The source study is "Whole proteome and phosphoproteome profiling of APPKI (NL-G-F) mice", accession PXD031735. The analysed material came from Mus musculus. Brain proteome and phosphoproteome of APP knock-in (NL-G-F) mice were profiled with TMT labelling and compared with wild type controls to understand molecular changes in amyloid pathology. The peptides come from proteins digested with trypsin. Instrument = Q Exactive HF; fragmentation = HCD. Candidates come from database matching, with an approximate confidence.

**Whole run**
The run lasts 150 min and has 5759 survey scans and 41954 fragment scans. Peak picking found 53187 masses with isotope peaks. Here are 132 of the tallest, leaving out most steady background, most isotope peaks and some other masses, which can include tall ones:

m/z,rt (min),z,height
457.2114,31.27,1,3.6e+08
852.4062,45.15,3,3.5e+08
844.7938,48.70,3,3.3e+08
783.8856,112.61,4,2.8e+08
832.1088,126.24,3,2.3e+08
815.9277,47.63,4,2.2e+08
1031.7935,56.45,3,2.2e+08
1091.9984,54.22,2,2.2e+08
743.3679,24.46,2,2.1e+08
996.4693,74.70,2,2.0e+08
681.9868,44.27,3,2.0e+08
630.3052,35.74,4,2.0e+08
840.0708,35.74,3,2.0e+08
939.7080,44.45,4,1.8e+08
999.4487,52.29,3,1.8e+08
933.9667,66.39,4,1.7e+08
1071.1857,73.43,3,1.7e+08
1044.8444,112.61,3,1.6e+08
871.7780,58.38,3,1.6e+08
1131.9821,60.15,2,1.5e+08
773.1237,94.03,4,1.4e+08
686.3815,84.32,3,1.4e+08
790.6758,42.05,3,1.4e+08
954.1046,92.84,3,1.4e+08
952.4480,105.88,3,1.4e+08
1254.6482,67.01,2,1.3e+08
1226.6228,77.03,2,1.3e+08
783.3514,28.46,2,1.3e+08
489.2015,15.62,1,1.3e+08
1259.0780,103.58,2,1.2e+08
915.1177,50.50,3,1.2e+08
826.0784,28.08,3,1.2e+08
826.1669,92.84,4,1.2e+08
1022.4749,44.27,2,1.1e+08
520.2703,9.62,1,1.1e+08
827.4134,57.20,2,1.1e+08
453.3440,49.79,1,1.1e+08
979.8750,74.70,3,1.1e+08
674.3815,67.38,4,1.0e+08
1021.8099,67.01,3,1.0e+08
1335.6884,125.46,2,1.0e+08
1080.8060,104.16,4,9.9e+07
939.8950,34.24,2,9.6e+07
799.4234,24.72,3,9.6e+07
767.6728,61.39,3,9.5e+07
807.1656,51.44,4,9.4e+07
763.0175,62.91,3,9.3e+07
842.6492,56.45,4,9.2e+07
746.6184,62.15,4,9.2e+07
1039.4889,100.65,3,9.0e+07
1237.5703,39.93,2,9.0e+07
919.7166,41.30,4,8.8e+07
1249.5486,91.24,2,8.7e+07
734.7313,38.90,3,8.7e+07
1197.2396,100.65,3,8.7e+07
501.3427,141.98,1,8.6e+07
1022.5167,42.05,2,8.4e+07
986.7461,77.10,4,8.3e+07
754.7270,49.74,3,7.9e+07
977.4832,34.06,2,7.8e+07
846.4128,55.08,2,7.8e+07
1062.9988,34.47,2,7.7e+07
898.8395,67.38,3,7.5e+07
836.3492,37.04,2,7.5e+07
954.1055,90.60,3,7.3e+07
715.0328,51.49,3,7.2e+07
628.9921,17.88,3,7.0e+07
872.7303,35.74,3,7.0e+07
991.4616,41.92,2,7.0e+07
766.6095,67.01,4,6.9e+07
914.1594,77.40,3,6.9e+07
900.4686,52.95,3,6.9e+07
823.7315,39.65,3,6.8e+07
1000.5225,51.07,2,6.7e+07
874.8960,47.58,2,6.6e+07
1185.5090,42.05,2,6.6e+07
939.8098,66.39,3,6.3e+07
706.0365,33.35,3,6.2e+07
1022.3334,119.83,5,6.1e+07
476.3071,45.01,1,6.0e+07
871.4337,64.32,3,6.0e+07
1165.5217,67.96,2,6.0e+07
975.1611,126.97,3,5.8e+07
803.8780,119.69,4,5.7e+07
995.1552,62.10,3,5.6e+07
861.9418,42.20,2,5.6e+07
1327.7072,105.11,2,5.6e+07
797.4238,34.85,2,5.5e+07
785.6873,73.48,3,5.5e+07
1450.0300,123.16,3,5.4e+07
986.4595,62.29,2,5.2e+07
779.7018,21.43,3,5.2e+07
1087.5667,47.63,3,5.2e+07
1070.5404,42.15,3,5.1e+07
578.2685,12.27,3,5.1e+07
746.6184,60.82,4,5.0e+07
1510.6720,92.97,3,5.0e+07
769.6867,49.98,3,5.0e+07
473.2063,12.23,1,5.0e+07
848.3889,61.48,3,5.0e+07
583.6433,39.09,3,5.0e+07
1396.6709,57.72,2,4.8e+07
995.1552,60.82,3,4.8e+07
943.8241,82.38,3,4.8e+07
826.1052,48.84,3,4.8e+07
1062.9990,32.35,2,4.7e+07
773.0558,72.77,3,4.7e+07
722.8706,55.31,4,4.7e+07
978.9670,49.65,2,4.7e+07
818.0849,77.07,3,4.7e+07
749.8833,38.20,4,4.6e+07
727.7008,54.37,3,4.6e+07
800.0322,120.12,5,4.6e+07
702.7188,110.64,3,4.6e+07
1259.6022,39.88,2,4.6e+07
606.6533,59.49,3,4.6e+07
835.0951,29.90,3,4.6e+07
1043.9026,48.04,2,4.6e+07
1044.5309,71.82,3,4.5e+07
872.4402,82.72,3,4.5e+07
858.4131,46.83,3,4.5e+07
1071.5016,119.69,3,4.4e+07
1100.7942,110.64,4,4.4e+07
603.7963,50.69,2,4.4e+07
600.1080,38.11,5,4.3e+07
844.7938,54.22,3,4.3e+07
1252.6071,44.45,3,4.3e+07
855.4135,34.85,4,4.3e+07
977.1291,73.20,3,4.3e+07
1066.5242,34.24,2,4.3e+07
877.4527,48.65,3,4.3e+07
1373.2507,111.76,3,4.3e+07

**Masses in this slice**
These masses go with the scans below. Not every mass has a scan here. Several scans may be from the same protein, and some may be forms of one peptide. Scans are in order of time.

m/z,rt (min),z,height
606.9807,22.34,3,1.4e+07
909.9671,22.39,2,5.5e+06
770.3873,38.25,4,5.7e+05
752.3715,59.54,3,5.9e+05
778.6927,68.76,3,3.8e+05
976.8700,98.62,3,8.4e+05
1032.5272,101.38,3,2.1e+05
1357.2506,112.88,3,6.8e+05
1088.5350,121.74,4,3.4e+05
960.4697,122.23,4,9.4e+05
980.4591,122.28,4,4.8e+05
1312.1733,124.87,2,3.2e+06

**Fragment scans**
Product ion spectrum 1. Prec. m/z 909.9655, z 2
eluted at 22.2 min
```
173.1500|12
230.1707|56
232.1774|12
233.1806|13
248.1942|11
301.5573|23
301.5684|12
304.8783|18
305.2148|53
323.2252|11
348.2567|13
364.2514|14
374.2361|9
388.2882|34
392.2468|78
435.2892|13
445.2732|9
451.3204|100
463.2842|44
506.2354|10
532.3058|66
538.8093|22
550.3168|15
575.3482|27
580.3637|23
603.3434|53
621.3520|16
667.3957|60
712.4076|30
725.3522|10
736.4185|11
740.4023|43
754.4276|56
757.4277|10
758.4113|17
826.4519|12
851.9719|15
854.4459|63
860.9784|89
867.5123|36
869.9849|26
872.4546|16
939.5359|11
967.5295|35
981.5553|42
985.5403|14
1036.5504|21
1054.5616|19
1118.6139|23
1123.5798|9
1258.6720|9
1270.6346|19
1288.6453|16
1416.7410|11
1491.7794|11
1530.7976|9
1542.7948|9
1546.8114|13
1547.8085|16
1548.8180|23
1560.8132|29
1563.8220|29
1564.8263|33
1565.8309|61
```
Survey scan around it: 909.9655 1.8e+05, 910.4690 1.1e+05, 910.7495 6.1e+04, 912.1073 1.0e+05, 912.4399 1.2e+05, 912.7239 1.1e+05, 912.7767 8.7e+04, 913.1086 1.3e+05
Assigned peaks: intact tag = 305.2148 | a1 = 364.2514 | b1 = 392.2468 | a2 = 435.2892 | b2-H2O = 445.2732 | y1 = 451.3204 | b2 = 463.2842 | b3-H3PO4 = 532.3058 | y2 = 580.3637 | b4-H3PO4 = 603.3434 | y3 = 667.3957 | y4-H2O = 736.4185 | b5-H3PO4 = 740.4023 | y4 = 754.4276 | b6-H3PO4 = 854.4459 | prec-H3PO4++ = 860.9784 | y5 = 867.5123 | b7-H3PO4 = 967.5295 | y6 = 981.5553 | b8-H3PO4 = 1054.5616 | y7 = 1118.6139 | y9-H3PO4 = 1258.6720 | b10-H3PO4 = 1270.6346
Leading candidate: (+304.21)-SAS(+79.97)AHNLSSEK(+304.21)
Confidence: 0.98
Source protein: Metabotropic glycine receptor (Gpr158, Q8C419)

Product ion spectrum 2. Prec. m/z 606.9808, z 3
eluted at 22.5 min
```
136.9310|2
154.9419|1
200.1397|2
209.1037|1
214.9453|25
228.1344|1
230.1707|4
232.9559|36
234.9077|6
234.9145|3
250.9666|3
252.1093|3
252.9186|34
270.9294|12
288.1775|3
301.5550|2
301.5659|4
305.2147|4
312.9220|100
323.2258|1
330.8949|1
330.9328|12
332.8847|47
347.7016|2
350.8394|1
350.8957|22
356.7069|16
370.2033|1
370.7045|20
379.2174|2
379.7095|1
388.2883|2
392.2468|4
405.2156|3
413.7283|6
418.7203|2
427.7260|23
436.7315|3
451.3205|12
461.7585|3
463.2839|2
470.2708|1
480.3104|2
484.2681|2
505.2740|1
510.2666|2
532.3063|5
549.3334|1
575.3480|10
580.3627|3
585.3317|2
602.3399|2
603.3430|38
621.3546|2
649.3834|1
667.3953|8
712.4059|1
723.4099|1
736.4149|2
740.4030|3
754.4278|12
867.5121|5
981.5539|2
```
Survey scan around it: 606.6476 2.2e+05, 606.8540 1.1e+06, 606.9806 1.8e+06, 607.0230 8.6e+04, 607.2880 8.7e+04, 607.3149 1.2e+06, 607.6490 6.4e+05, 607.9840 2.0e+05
Same neutral mass as scan 1, in a different charge state and at about the same time. The peaks in common include that scan's b1, b2, y1, y2, y3, y4, y5 and y6.
Assigned peaks: intact tag = 305.2147 | b5-H3PO4++ = 370.7045 | b1 = 392.2468 | b6-H3PO4++ = 427.7260 | y1 = 451.3205 | b2 = 463.2839 | b7-H3PO4++ = 484.2681 | b3-H3PO4 = 532.3063 | y2 = 580.3627 | b4-H3PO4 = 603.3430 | y3-H2O = 649.3834 | y3 = 667.3953 | y4-H2O = 736.4149 | b5-H3PO4 = 740.4030 | y4 = 754.4278 | y5 = 867.5121 | y6 = 981.5539
Leading candidate: (+304.21)-SAS(+79.97)AHNLSSEK(+304.21)
Confidence: 0.99
Source protein: Metabotropic glycine receptor (Gpr158, Q8C419)

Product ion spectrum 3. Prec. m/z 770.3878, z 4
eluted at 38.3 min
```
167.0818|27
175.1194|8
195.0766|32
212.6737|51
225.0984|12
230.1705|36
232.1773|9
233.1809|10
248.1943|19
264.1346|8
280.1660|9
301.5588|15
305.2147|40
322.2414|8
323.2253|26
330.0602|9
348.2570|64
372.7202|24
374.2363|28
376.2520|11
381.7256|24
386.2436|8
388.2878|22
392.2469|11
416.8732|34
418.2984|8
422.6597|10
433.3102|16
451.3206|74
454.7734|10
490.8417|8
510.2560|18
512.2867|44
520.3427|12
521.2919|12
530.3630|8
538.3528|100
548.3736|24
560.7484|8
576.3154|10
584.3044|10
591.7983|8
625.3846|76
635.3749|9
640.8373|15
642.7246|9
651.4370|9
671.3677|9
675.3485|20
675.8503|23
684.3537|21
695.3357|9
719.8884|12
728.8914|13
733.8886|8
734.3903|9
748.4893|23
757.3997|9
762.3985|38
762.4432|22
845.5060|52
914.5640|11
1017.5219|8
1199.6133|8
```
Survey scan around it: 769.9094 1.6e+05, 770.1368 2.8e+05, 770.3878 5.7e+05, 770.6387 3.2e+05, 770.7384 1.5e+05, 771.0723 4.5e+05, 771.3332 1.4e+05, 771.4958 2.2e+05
Assigned peaks: intact tag = 305.2147 | y4-H2O++ = 372.7202 | y4++ = 381.7256 | b4-H3PO4++ = 386.2436 | y1-H2O = 433.3102 | y1 = 451.3206 | b5-H3PO4++ = 454.7734 | int. PPSLD = 510.2560 | b6-H3PO4++ = 512.2867 | y2-H2O = 520.3427 | y2 = 538.3528 | b7-H3PO4++ = 576.3154 | y3 = 625.3846 | b8-H3PO4++ = 640.8373 | b9-H3PO4++ = 684.3537 | y11-H2O++ = 719.8884 | y11++ = 728.8914 | b10-H3PO4++ = 733.8886 | b10-H3PO4++ 13C = 734.3903 | y12++ = 757.3997 | b11-H3PO4++ = 762.3985 | y4 = 762.4432
Leading candidate: (+304.21)-RQLS(+79.97)HDQESVGPPSLDGQHSSK(+304.21) with an M+1 precursor
Confidence: 0.99
Source protein: Rho GTPase-activating protein 21 (Arhgap21, Q6DFV3)

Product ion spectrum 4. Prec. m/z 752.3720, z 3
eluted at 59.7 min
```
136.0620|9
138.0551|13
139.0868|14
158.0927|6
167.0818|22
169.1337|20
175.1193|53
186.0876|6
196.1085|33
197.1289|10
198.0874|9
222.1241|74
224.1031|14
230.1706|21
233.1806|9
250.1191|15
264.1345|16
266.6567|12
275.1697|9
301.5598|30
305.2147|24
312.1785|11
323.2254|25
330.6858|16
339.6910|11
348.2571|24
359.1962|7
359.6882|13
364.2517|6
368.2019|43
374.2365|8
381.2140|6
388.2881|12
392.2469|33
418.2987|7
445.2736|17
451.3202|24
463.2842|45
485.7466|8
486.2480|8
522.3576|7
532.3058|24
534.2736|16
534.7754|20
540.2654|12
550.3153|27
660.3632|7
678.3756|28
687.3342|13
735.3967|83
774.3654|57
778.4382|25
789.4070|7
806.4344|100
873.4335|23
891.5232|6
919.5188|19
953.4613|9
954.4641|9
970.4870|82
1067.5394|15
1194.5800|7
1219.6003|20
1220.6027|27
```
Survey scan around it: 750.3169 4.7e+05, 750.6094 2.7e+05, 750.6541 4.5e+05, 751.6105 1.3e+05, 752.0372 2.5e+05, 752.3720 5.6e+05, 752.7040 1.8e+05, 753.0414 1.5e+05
Assigned peaks: y1-NH3 = 158.0927 | int. PV-CO = 169.1337 | y1 = 175.1193 | int. QG = 186.0876 | int. PV = 197.1289 | intact tag = 305.2147 | y2 = 312.1785 | a1 = 364.2517 | int. PPVS = 381.2140 | b1 = 392.2469 | b2-H2O = 445.2736 | b2 = 463.2842 | y8++ = 485.7466 | y8++ 13C = 486.2480 | b3-H2O = 532.3058 | y9++ = 534.2736 | y9++ 13C = 534.7754 | y4 = 540.2654 | b3 = 550.3153 | b4-H2O = 660.3632 | b4 = 678.3756 | y5 = 687.3342 | b5 = 735.3967 | y6 = 774.3654 | a6 = 778.4382 | b6-NH3 = 789.4070 | b6 = 806.4344 | y7 = 873.4335 | a7 = 891.5232 | b7 = 919.5188 | y8-NH3 = 953.4613 | y8-NH3 13C = 954.4641 | y8 = 970.4870 | y9 = 1067.5394
Leading candidate: (+304.21)-SASQGALTS(+79.97)PPVSFNNHR with an M+1 precursor
Confidence: 0.90
Not ruled out: (+304.21)-SASQGALT(+79.97)SPPVSFNNHR with an M+1 precursor, 0.10
The fragments leave the site open.
Source protein: Rho GTPase-activating protein 21 (Arhgap21, Q6DFV3)

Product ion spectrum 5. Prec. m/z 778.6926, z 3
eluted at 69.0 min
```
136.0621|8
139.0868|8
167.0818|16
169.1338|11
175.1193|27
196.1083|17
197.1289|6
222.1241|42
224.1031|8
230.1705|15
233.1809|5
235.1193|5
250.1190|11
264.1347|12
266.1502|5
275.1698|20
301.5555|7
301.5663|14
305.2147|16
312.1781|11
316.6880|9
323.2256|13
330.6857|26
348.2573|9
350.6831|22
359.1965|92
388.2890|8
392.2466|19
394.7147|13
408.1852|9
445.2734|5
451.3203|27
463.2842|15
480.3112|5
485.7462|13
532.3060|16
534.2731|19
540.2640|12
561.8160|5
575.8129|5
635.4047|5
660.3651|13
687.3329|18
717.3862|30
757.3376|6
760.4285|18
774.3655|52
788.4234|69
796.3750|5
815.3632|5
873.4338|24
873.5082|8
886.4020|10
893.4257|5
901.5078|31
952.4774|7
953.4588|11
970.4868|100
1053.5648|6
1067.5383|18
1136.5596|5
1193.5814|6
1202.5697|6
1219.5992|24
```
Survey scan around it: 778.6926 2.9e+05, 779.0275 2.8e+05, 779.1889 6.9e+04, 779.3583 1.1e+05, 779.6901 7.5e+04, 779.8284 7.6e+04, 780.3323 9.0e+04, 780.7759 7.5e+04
Assigned peaks: int. PV-CO = 169.1338 | y1 = 175.1193 | int. PV = 197.1289 | intact tag = 305.2147 | y2 = 312.1781 | b1 = 392.2466 | b2-H2O = 445.2734 | b2 = 463.2842 | y8++ = 485.7462 | b3-H3PO4 = 532.3060 | y9++ = 534.2731 | y4 = 540.2640 | b4-H3PO4 = 660.3651 | y5 = 687.3329 | b5-H3PO4 = 717.3862 | y6-NH3 = 757.3376 | y6 = 774.3655 | b6-H3PO4 = 788.4234 | b5 = 815.3632 | y7 = 873.4338 | b6 = 886.4020 | b7-H3PO4 = 901.5078 | y8-H2O = 952.4774 | y8-NH3 = 953.4588 | y8 = 970.4868 | y9 = 1067.5383 | y10-H3PO4 = 1136.5596
Leading candidate: (+304.21)-SAS(+79.97)QGALTS(+79.97)PPVSFNNHR
Confidence: 0.95
Source protein: Rho GTPase-activating protein 21 (Arhgap21, Q6DFV3)

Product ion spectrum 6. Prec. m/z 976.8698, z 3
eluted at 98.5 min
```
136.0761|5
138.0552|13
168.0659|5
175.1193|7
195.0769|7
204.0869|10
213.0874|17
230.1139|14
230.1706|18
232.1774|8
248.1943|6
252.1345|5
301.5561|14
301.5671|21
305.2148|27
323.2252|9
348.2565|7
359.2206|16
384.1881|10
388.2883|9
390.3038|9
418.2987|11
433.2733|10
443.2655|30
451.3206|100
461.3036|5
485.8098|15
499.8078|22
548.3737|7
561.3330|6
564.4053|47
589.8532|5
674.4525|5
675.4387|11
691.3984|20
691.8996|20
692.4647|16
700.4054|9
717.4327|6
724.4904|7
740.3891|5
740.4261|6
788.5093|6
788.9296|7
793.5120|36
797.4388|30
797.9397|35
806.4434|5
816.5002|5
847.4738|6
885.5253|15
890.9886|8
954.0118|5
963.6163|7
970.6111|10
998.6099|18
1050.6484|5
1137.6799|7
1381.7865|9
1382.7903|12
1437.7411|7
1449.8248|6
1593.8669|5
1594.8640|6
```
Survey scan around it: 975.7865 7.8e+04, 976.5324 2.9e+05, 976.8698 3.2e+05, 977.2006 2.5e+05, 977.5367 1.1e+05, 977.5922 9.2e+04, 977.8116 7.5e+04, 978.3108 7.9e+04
Assigned peaks: int. PD = 213.0874 | int. TQ = 230.1139 | intact tag = 305.2148 | b3++ = 359.2206 | int. PTAN = 384.1881 | b1 = 433.2733 | b5-H3PO4++ = 443.2655 | y1 = 451.3206 | b6-H3PO4++ = 499.8078 | b2 = 561.3330 | y2 = 564.4053 | y3-H2O = 674.4525 | y3-NH3 = 675.4387 | b10-H3PO4++ = 691.3984 | b10-H3PO4++ 13C = 691.8996 | y3 = 692.4647 | b3-NH3 = 700.4054 | b3 = 717.4327 | b10++ = 740.3891 | a4 = 788.5093 | y4 = 793.5120 | b12-H3PO4++ = 797.4388 | b12-H3PO4++ 13C = 797.9397 | b4 = 816.5002 | b5-H3PO4 = 885.5253 | y6 = 963.6163 | b6-H3PO4 = 998.6099 | y7 = 1050.6484 | y8 = 1137.6799 | b10-H3PO4 = 1381.7865 | b10-H3PO4 13C = 1382.7903 | b12-H3PO4 = 1593.8669 | b12-H3PO4 13C = 1594.8640
Leading candidate: (+304.21)-QQRVS(+79.97)LPTANPDVSSGITQIK(+304.21) with an M+1 precursor
Confidence: 0.99
Source protein: Metabotropic glycine receptor (Gpr158, Q8C419)

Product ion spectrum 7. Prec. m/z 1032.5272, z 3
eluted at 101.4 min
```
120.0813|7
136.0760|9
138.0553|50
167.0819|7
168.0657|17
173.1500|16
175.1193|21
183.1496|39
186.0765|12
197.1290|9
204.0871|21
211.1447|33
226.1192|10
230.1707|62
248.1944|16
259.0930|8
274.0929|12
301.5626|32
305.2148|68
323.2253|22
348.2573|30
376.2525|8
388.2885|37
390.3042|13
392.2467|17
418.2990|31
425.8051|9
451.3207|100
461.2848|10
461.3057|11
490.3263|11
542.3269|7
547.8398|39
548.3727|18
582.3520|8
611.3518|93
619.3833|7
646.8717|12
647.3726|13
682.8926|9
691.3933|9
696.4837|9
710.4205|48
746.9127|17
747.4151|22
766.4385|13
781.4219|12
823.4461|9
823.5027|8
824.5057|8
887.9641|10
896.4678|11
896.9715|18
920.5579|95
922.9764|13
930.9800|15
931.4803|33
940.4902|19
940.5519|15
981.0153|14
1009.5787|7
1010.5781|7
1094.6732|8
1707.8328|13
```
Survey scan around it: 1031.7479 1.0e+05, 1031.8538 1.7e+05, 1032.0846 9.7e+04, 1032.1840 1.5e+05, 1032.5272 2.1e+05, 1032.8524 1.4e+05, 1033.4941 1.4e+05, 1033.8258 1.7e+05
Assigned peaks: intact tag = 305.2148 | a1 = 390.3042 | b1 = 418.2990 | b2++ = 425.8051 | y1 = 451.3207 | b3++ = 490.3263 | b4++ = 547.8398 | b5-H3PO4++ = 582.3520 | y2 = 611.3518 | b6-H3PO4++ = 646.8717 | b6-H3PO4++ 13C = 647.3726 | y3 = 710.4205 | b8-H3PO4++ = 746.9127 | b8-H3PO4++ 13C = 747.4151 | y4 = 823.5027 | y4 13C = 824.5057 | y5 = 920.5579 | b4 = 1094.6732
Leading candidate: (+304.21)-LK(+304.21)EDS(+79.97)EAES(+79.97)TESVPLVC(+57.02)K(+304.21) with an M+2 precursor
Confidence: 0.35
Not ruled out: (+304.21)-LK(+304.21)EDS(+79.97)EAESTES(+79.97)VPLVC(+57.02)K(+304.21) with an M+2 precursor, 0.30; (+304.21)-LK(+304.21)EDS(+79.97)EAEST(+79.97)ESVPLVC(+57.02)K(+304.21) with an M+2 precursor, 0.25
The fragments leave the site open.
Source protein: Metabotropic glycine receptor (Gpr158, Q8C419)

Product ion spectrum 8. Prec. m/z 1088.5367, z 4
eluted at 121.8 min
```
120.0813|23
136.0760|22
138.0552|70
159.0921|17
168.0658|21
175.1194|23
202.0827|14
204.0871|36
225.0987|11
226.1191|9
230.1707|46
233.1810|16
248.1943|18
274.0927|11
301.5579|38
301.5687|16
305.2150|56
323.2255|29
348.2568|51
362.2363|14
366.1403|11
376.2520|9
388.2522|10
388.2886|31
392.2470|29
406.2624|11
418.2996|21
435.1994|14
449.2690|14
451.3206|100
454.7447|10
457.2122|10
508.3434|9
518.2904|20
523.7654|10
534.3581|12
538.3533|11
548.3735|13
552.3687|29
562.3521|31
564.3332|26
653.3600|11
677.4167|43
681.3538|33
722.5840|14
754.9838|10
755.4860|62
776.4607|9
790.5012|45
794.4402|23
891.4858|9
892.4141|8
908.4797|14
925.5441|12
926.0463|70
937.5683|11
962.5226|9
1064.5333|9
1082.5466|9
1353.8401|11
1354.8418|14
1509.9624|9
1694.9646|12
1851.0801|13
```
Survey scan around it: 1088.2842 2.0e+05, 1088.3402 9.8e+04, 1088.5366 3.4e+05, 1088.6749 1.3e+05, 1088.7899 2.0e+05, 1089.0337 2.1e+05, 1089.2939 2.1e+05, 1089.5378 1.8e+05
Assigned peaks: immonium Y = 136.0760 | immonium W = 159.0921 | intact tag = 305.2150 | b1 = 392.2470 | b2 = 449.2690 | y1 = 451.3206 | b3-H3PO4 = 518.2904 | b4-H3PO4 = 681.3538 | y7++ = 755.4860 | b5-H3PO4 = 794.4402 | b5 = 892.4141 | b6-H3PO4 = 908.4797 | y10++ = 926.0463 | b8-H3PO4 = 1082.5466 | y7 = 1509.9624 | y10 = 1851.0801
Leading candidate: (+304.21)-SGS(+79.97)YLNSSINSAWS(+79.97)EHSLDPEDIRDELK(+304.21)K(+304.21) with an M+1 precursor
Confidence: 0.30
Not ruled out: (+304.21)-SGS(+79.97)YLNSSINS(+79.97)AWSEHSLDPEDIRDELK(+304.21)K(+304.21) with an M+1 precursor, 0.30; (+304.21)-SGS(+79.97)YLNSSINSAWSEHS(+79.97)LDPEDIRDELK(+304.21)K(+304.21) with an M+1 precursor, 0.25
The fragments leave the site open.
Source protein: Metabotropic glycine receptor (Gpr158, Q8C419)

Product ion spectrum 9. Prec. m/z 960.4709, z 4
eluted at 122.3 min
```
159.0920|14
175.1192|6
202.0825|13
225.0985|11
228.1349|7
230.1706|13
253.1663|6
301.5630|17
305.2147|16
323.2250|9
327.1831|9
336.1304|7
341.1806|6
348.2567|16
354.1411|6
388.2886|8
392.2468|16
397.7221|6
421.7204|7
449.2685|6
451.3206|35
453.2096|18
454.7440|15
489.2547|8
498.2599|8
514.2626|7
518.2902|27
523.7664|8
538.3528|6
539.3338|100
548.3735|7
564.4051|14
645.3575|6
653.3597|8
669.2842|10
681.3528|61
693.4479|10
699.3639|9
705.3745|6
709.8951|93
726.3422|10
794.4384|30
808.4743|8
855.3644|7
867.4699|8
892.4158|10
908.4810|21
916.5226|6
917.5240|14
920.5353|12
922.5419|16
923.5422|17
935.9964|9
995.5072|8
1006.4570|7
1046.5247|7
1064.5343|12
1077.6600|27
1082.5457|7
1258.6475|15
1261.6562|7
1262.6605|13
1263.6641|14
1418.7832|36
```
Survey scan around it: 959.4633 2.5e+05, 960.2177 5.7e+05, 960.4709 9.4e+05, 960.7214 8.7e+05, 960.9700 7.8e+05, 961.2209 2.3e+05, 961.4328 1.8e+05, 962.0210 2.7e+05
Assigned peaks: immonium W = 159.0920 | int. NS = 202.0825 | int. HS = 225.0985 | int. LN = 228.1349 | intact tag = 305.2147 | int. SEH-H2O = 336.1304 | int. SEH = 354.1411 | b1 = 392.2468 | b2 = 449.2685 | y1 = 451.3206 | int. HSLD = 453.2096 | int. EDIR = 514.2626 | b3-H3PO4 = 518.2902 | y6++ = 539.3338 | y2 = 564.4051 | b4-H3PO4 = 681.3528 | y3 = 693.4479 | y9++ = 709.8951 | int. PEDIRD = 726.3422 | b5-H3PO4 = 794.4384 | y4 = 808.4743 | y12++ = 867.4699 | b5 = 892.4158 | b6-H3PO4 = 908.4810 | y13++ = 935.9964 | b7-H3PO4 = 995.5072 | b6 = 1006.4570 | y6 = 1077.6600 | b8-H3PO4 = 1082.5457 | y9 = 1418.7832
Leading candidate: (+304.21)-SGS(+79.97)YLNSSINSAWSEHSLDPEDIRDELK(+304.21) with an M+1 precursor
Confidence: 0.95
Source protein: Metabotropic glycine receptor (Gpr158, Q8C419)

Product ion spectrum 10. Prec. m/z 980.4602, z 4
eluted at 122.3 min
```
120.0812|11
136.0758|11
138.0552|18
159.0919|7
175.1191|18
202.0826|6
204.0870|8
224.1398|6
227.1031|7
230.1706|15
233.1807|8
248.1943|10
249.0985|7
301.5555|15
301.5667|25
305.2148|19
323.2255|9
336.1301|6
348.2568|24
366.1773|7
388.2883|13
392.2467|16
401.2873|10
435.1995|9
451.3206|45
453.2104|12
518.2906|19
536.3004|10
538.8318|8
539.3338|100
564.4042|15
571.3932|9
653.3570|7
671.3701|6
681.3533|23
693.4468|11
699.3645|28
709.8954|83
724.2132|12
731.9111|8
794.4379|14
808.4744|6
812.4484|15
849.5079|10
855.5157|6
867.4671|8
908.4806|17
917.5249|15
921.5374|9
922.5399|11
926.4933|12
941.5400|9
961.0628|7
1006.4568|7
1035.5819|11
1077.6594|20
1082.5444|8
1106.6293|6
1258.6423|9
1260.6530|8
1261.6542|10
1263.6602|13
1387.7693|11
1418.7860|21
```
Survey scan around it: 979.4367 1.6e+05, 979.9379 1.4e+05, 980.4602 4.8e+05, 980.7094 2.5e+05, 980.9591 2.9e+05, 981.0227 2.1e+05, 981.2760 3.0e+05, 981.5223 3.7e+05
Assigned peaks: immonium Y = 136.0758 | immonium W = 159.0919 | int. PE = 227.1031 | intact tag = 305.2148 | b1 = 392.2467 | y1 = 451.3206 | int. HSLD = 453.2104 | b3-H2O = 518.2906 | b3 = 536.3004 | y6++ = 539.3338 | y2 = 564.4042 | a4 = 671.3701 | b4-H2O = 681.3533 | y3 = 693.4468 | b4 = 699.3645 | y9++ = 709.8954 | b5-H2O = 794.4379 | y4 = 808.4744 | b5 = 812.4484 | y12++ = 867.4671 | b6-H2O = 908.4806 | b6 = 926.4933 | y6 = 1077.6594 | b8-H3PO4 = 1082.5444 | y9 = 1418.7860
Leading candidate: (+304.21)-SGSYLNS(+79.97)SINS(+79.97)AWSEHSLDPEDIRDELK(+304.21) with an M+1 precursor
Confidence: 0.20
Not ruled out: (+304.21)-SGSYLNS(+79.97)SINSAWS(+79.97)EHSLDPEDIRDELK(+304.21) with an M+1 precursor, 0.20; (+304.21)-SGSYLNSS(+79.97)INS(+79.97)AWSEHSLDPEDIRDELK(+304.21) with an M+1 precursor, 0.15; (+304.21)-SGSYLNSS(+79.97)INSAWS(+79.97)EHSLDPEDIRDELK(+304.21) with an M+1 precursor, 0.15
The fragments leave the site open.
Source protein: Metabotropic glycine receptor (Gpr158, Q8C419), if the peptide is right

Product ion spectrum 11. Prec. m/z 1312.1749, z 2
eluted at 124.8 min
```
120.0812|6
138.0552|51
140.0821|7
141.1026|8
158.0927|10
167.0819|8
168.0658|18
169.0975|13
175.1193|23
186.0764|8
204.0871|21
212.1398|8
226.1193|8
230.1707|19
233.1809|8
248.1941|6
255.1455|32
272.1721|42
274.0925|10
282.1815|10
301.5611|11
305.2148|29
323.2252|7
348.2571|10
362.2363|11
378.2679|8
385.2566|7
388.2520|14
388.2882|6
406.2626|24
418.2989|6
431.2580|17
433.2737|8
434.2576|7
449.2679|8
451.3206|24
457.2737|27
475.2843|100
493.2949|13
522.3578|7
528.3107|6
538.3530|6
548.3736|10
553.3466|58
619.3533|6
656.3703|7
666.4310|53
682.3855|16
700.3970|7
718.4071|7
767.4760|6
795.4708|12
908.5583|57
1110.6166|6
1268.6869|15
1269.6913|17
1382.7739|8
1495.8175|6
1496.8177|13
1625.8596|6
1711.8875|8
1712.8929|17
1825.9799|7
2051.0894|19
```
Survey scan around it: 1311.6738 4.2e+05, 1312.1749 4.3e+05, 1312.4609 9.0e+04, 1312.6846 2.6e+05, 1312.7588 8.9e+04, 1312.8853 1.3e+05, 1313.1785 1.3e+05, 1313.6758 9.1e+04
Assigned peaks: int. PA-CO = 141.1026 | y1-NH3 = 158.0927 | int. PA = 169.0975 | y1 = 175.1193 | int. PQ = 226.1193 | y2-NH3 = 255.1455 | y2 = 272.1721 | int. LPA = 282.1815 | intact tag = 305.2148 | a1 = 378.2679 | y3 = 385.2566 | b1 = 406.2626 | b2-H2O = 475.2843 | b2 = 493.2949 | y5 = 553.3466 | y6 = 666.4310 | y13-H2O++ = 682.3855 | b4-H2O = 700.3970 | b4 = 718.4071 | y7 = 795.4708 | y8 = 908.5583 | y10 = 1110.6166 | y12 = 1268.6869 | y12 13C = 1269.6913 | y14 = 1495.8175 | y14 13C = 1496.8177
Leading candidate: (+304.21)-TSPQLS(+79.97)ENLGTSDLELPAIPR with an M+1 precursor
Confidence: 0.55
Not ruled out: (+304.21)-TS(+79.97)PQLSENLGTSDLELPAIPR with an M+1 precursor, 0.40
The fragments leave the site open.
Source protein: Rho GTPase-activating protein 21 (Arhgap21, Q6DFV3)

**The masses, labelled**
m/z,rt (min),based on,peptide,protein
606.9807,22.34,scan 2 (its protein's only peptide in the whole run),(+304.21)-SAS(+79.97)AHNLSSEK(+304.21),Gpr158 (rests on one peptide)
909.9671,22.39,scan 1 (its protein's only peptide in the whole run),(+304.21)-SAS(+79.97)AHNLSSEK(+304.21),Gpr158 (rests on one peptide)
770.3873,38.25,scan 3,(+304.21)-RQLS(+79.97)HDQESVGPPSLDGQHSSK(+304.21) with an M+1 precursor,Arhgap21
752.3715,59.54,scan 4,(+304.21)-SASQGALTS(+79.97)PPVSFNNHR with an M+1 precursor (site uncertain),Arhgap21
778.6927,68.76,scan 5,(+304.21)-SAS(+79.97)QGALTS(+79.97)PPVSFNNHR,Arhgap21
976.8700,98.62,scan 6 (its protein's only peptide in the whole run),(+304.21)-QQRVS(+79.97)LPTANPDVSSGITQIK(+304.21) with an M+1 precursor,Gpr158 (rests on one peptide)
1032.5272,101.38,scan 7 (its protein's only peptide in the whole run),(+304.21)-LK(+304.21)EDS(+79.97)EAES(+79.97)TESVPLVC(+57.02)K(+304.21) with an M+2 precursor (site uncertain),Gpr158 (rests on one peptide)
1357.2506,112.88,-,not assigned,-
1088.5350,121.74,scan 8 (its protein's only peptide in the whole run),(+304.21)-SGS(+79.97)YLNSSINSAWS(+79.97)EHSLDPEDIRDELK(+304.21)K(+304.21) with an M+1 precursor (site uncertain),Gpr158 (rests on one peptide)
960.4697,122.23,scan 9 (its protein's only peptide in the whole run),(+304.21)-SGS(+79.97)YLNSSINSAWSEHSLDPEDIRDELK(+304.21) with an M+1 precursor,Gpr158 (rests on one peptide)
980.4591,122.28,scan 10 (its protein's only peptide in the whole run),(+304.21)-SGSYLNS(+79.97)SINS(+79.97)AWSEHSLDPEDIRDELK(+304.21) with an M+1 precursor (only a guess),"Gpr158, if the peptide is right (rests on one peptide)"
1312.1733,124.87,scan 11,(+304.21)-TSPQLS(+79.97)ENLGTSDLELPAIPR with an M+1 precursor (site uncertain),Arhgap21

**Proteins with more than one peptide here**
- Scans 1, 2, 6, 7, 8 and 9: 5 peptides of Metabotropic glycine receptor (Gpr158, Q8C419). These scans cover residues 692-720, 861-889 and 972-992 of its 1200 residues. Scan 10 may belong here too.
- Scans 3, 4, 5 and 11: 3 peptides of Rho GTPase-activating protein 21 (Arhgap21, Q6DFV3). These scans cover residues 470-487, 686-706 and 848-869 of its 1945 residues.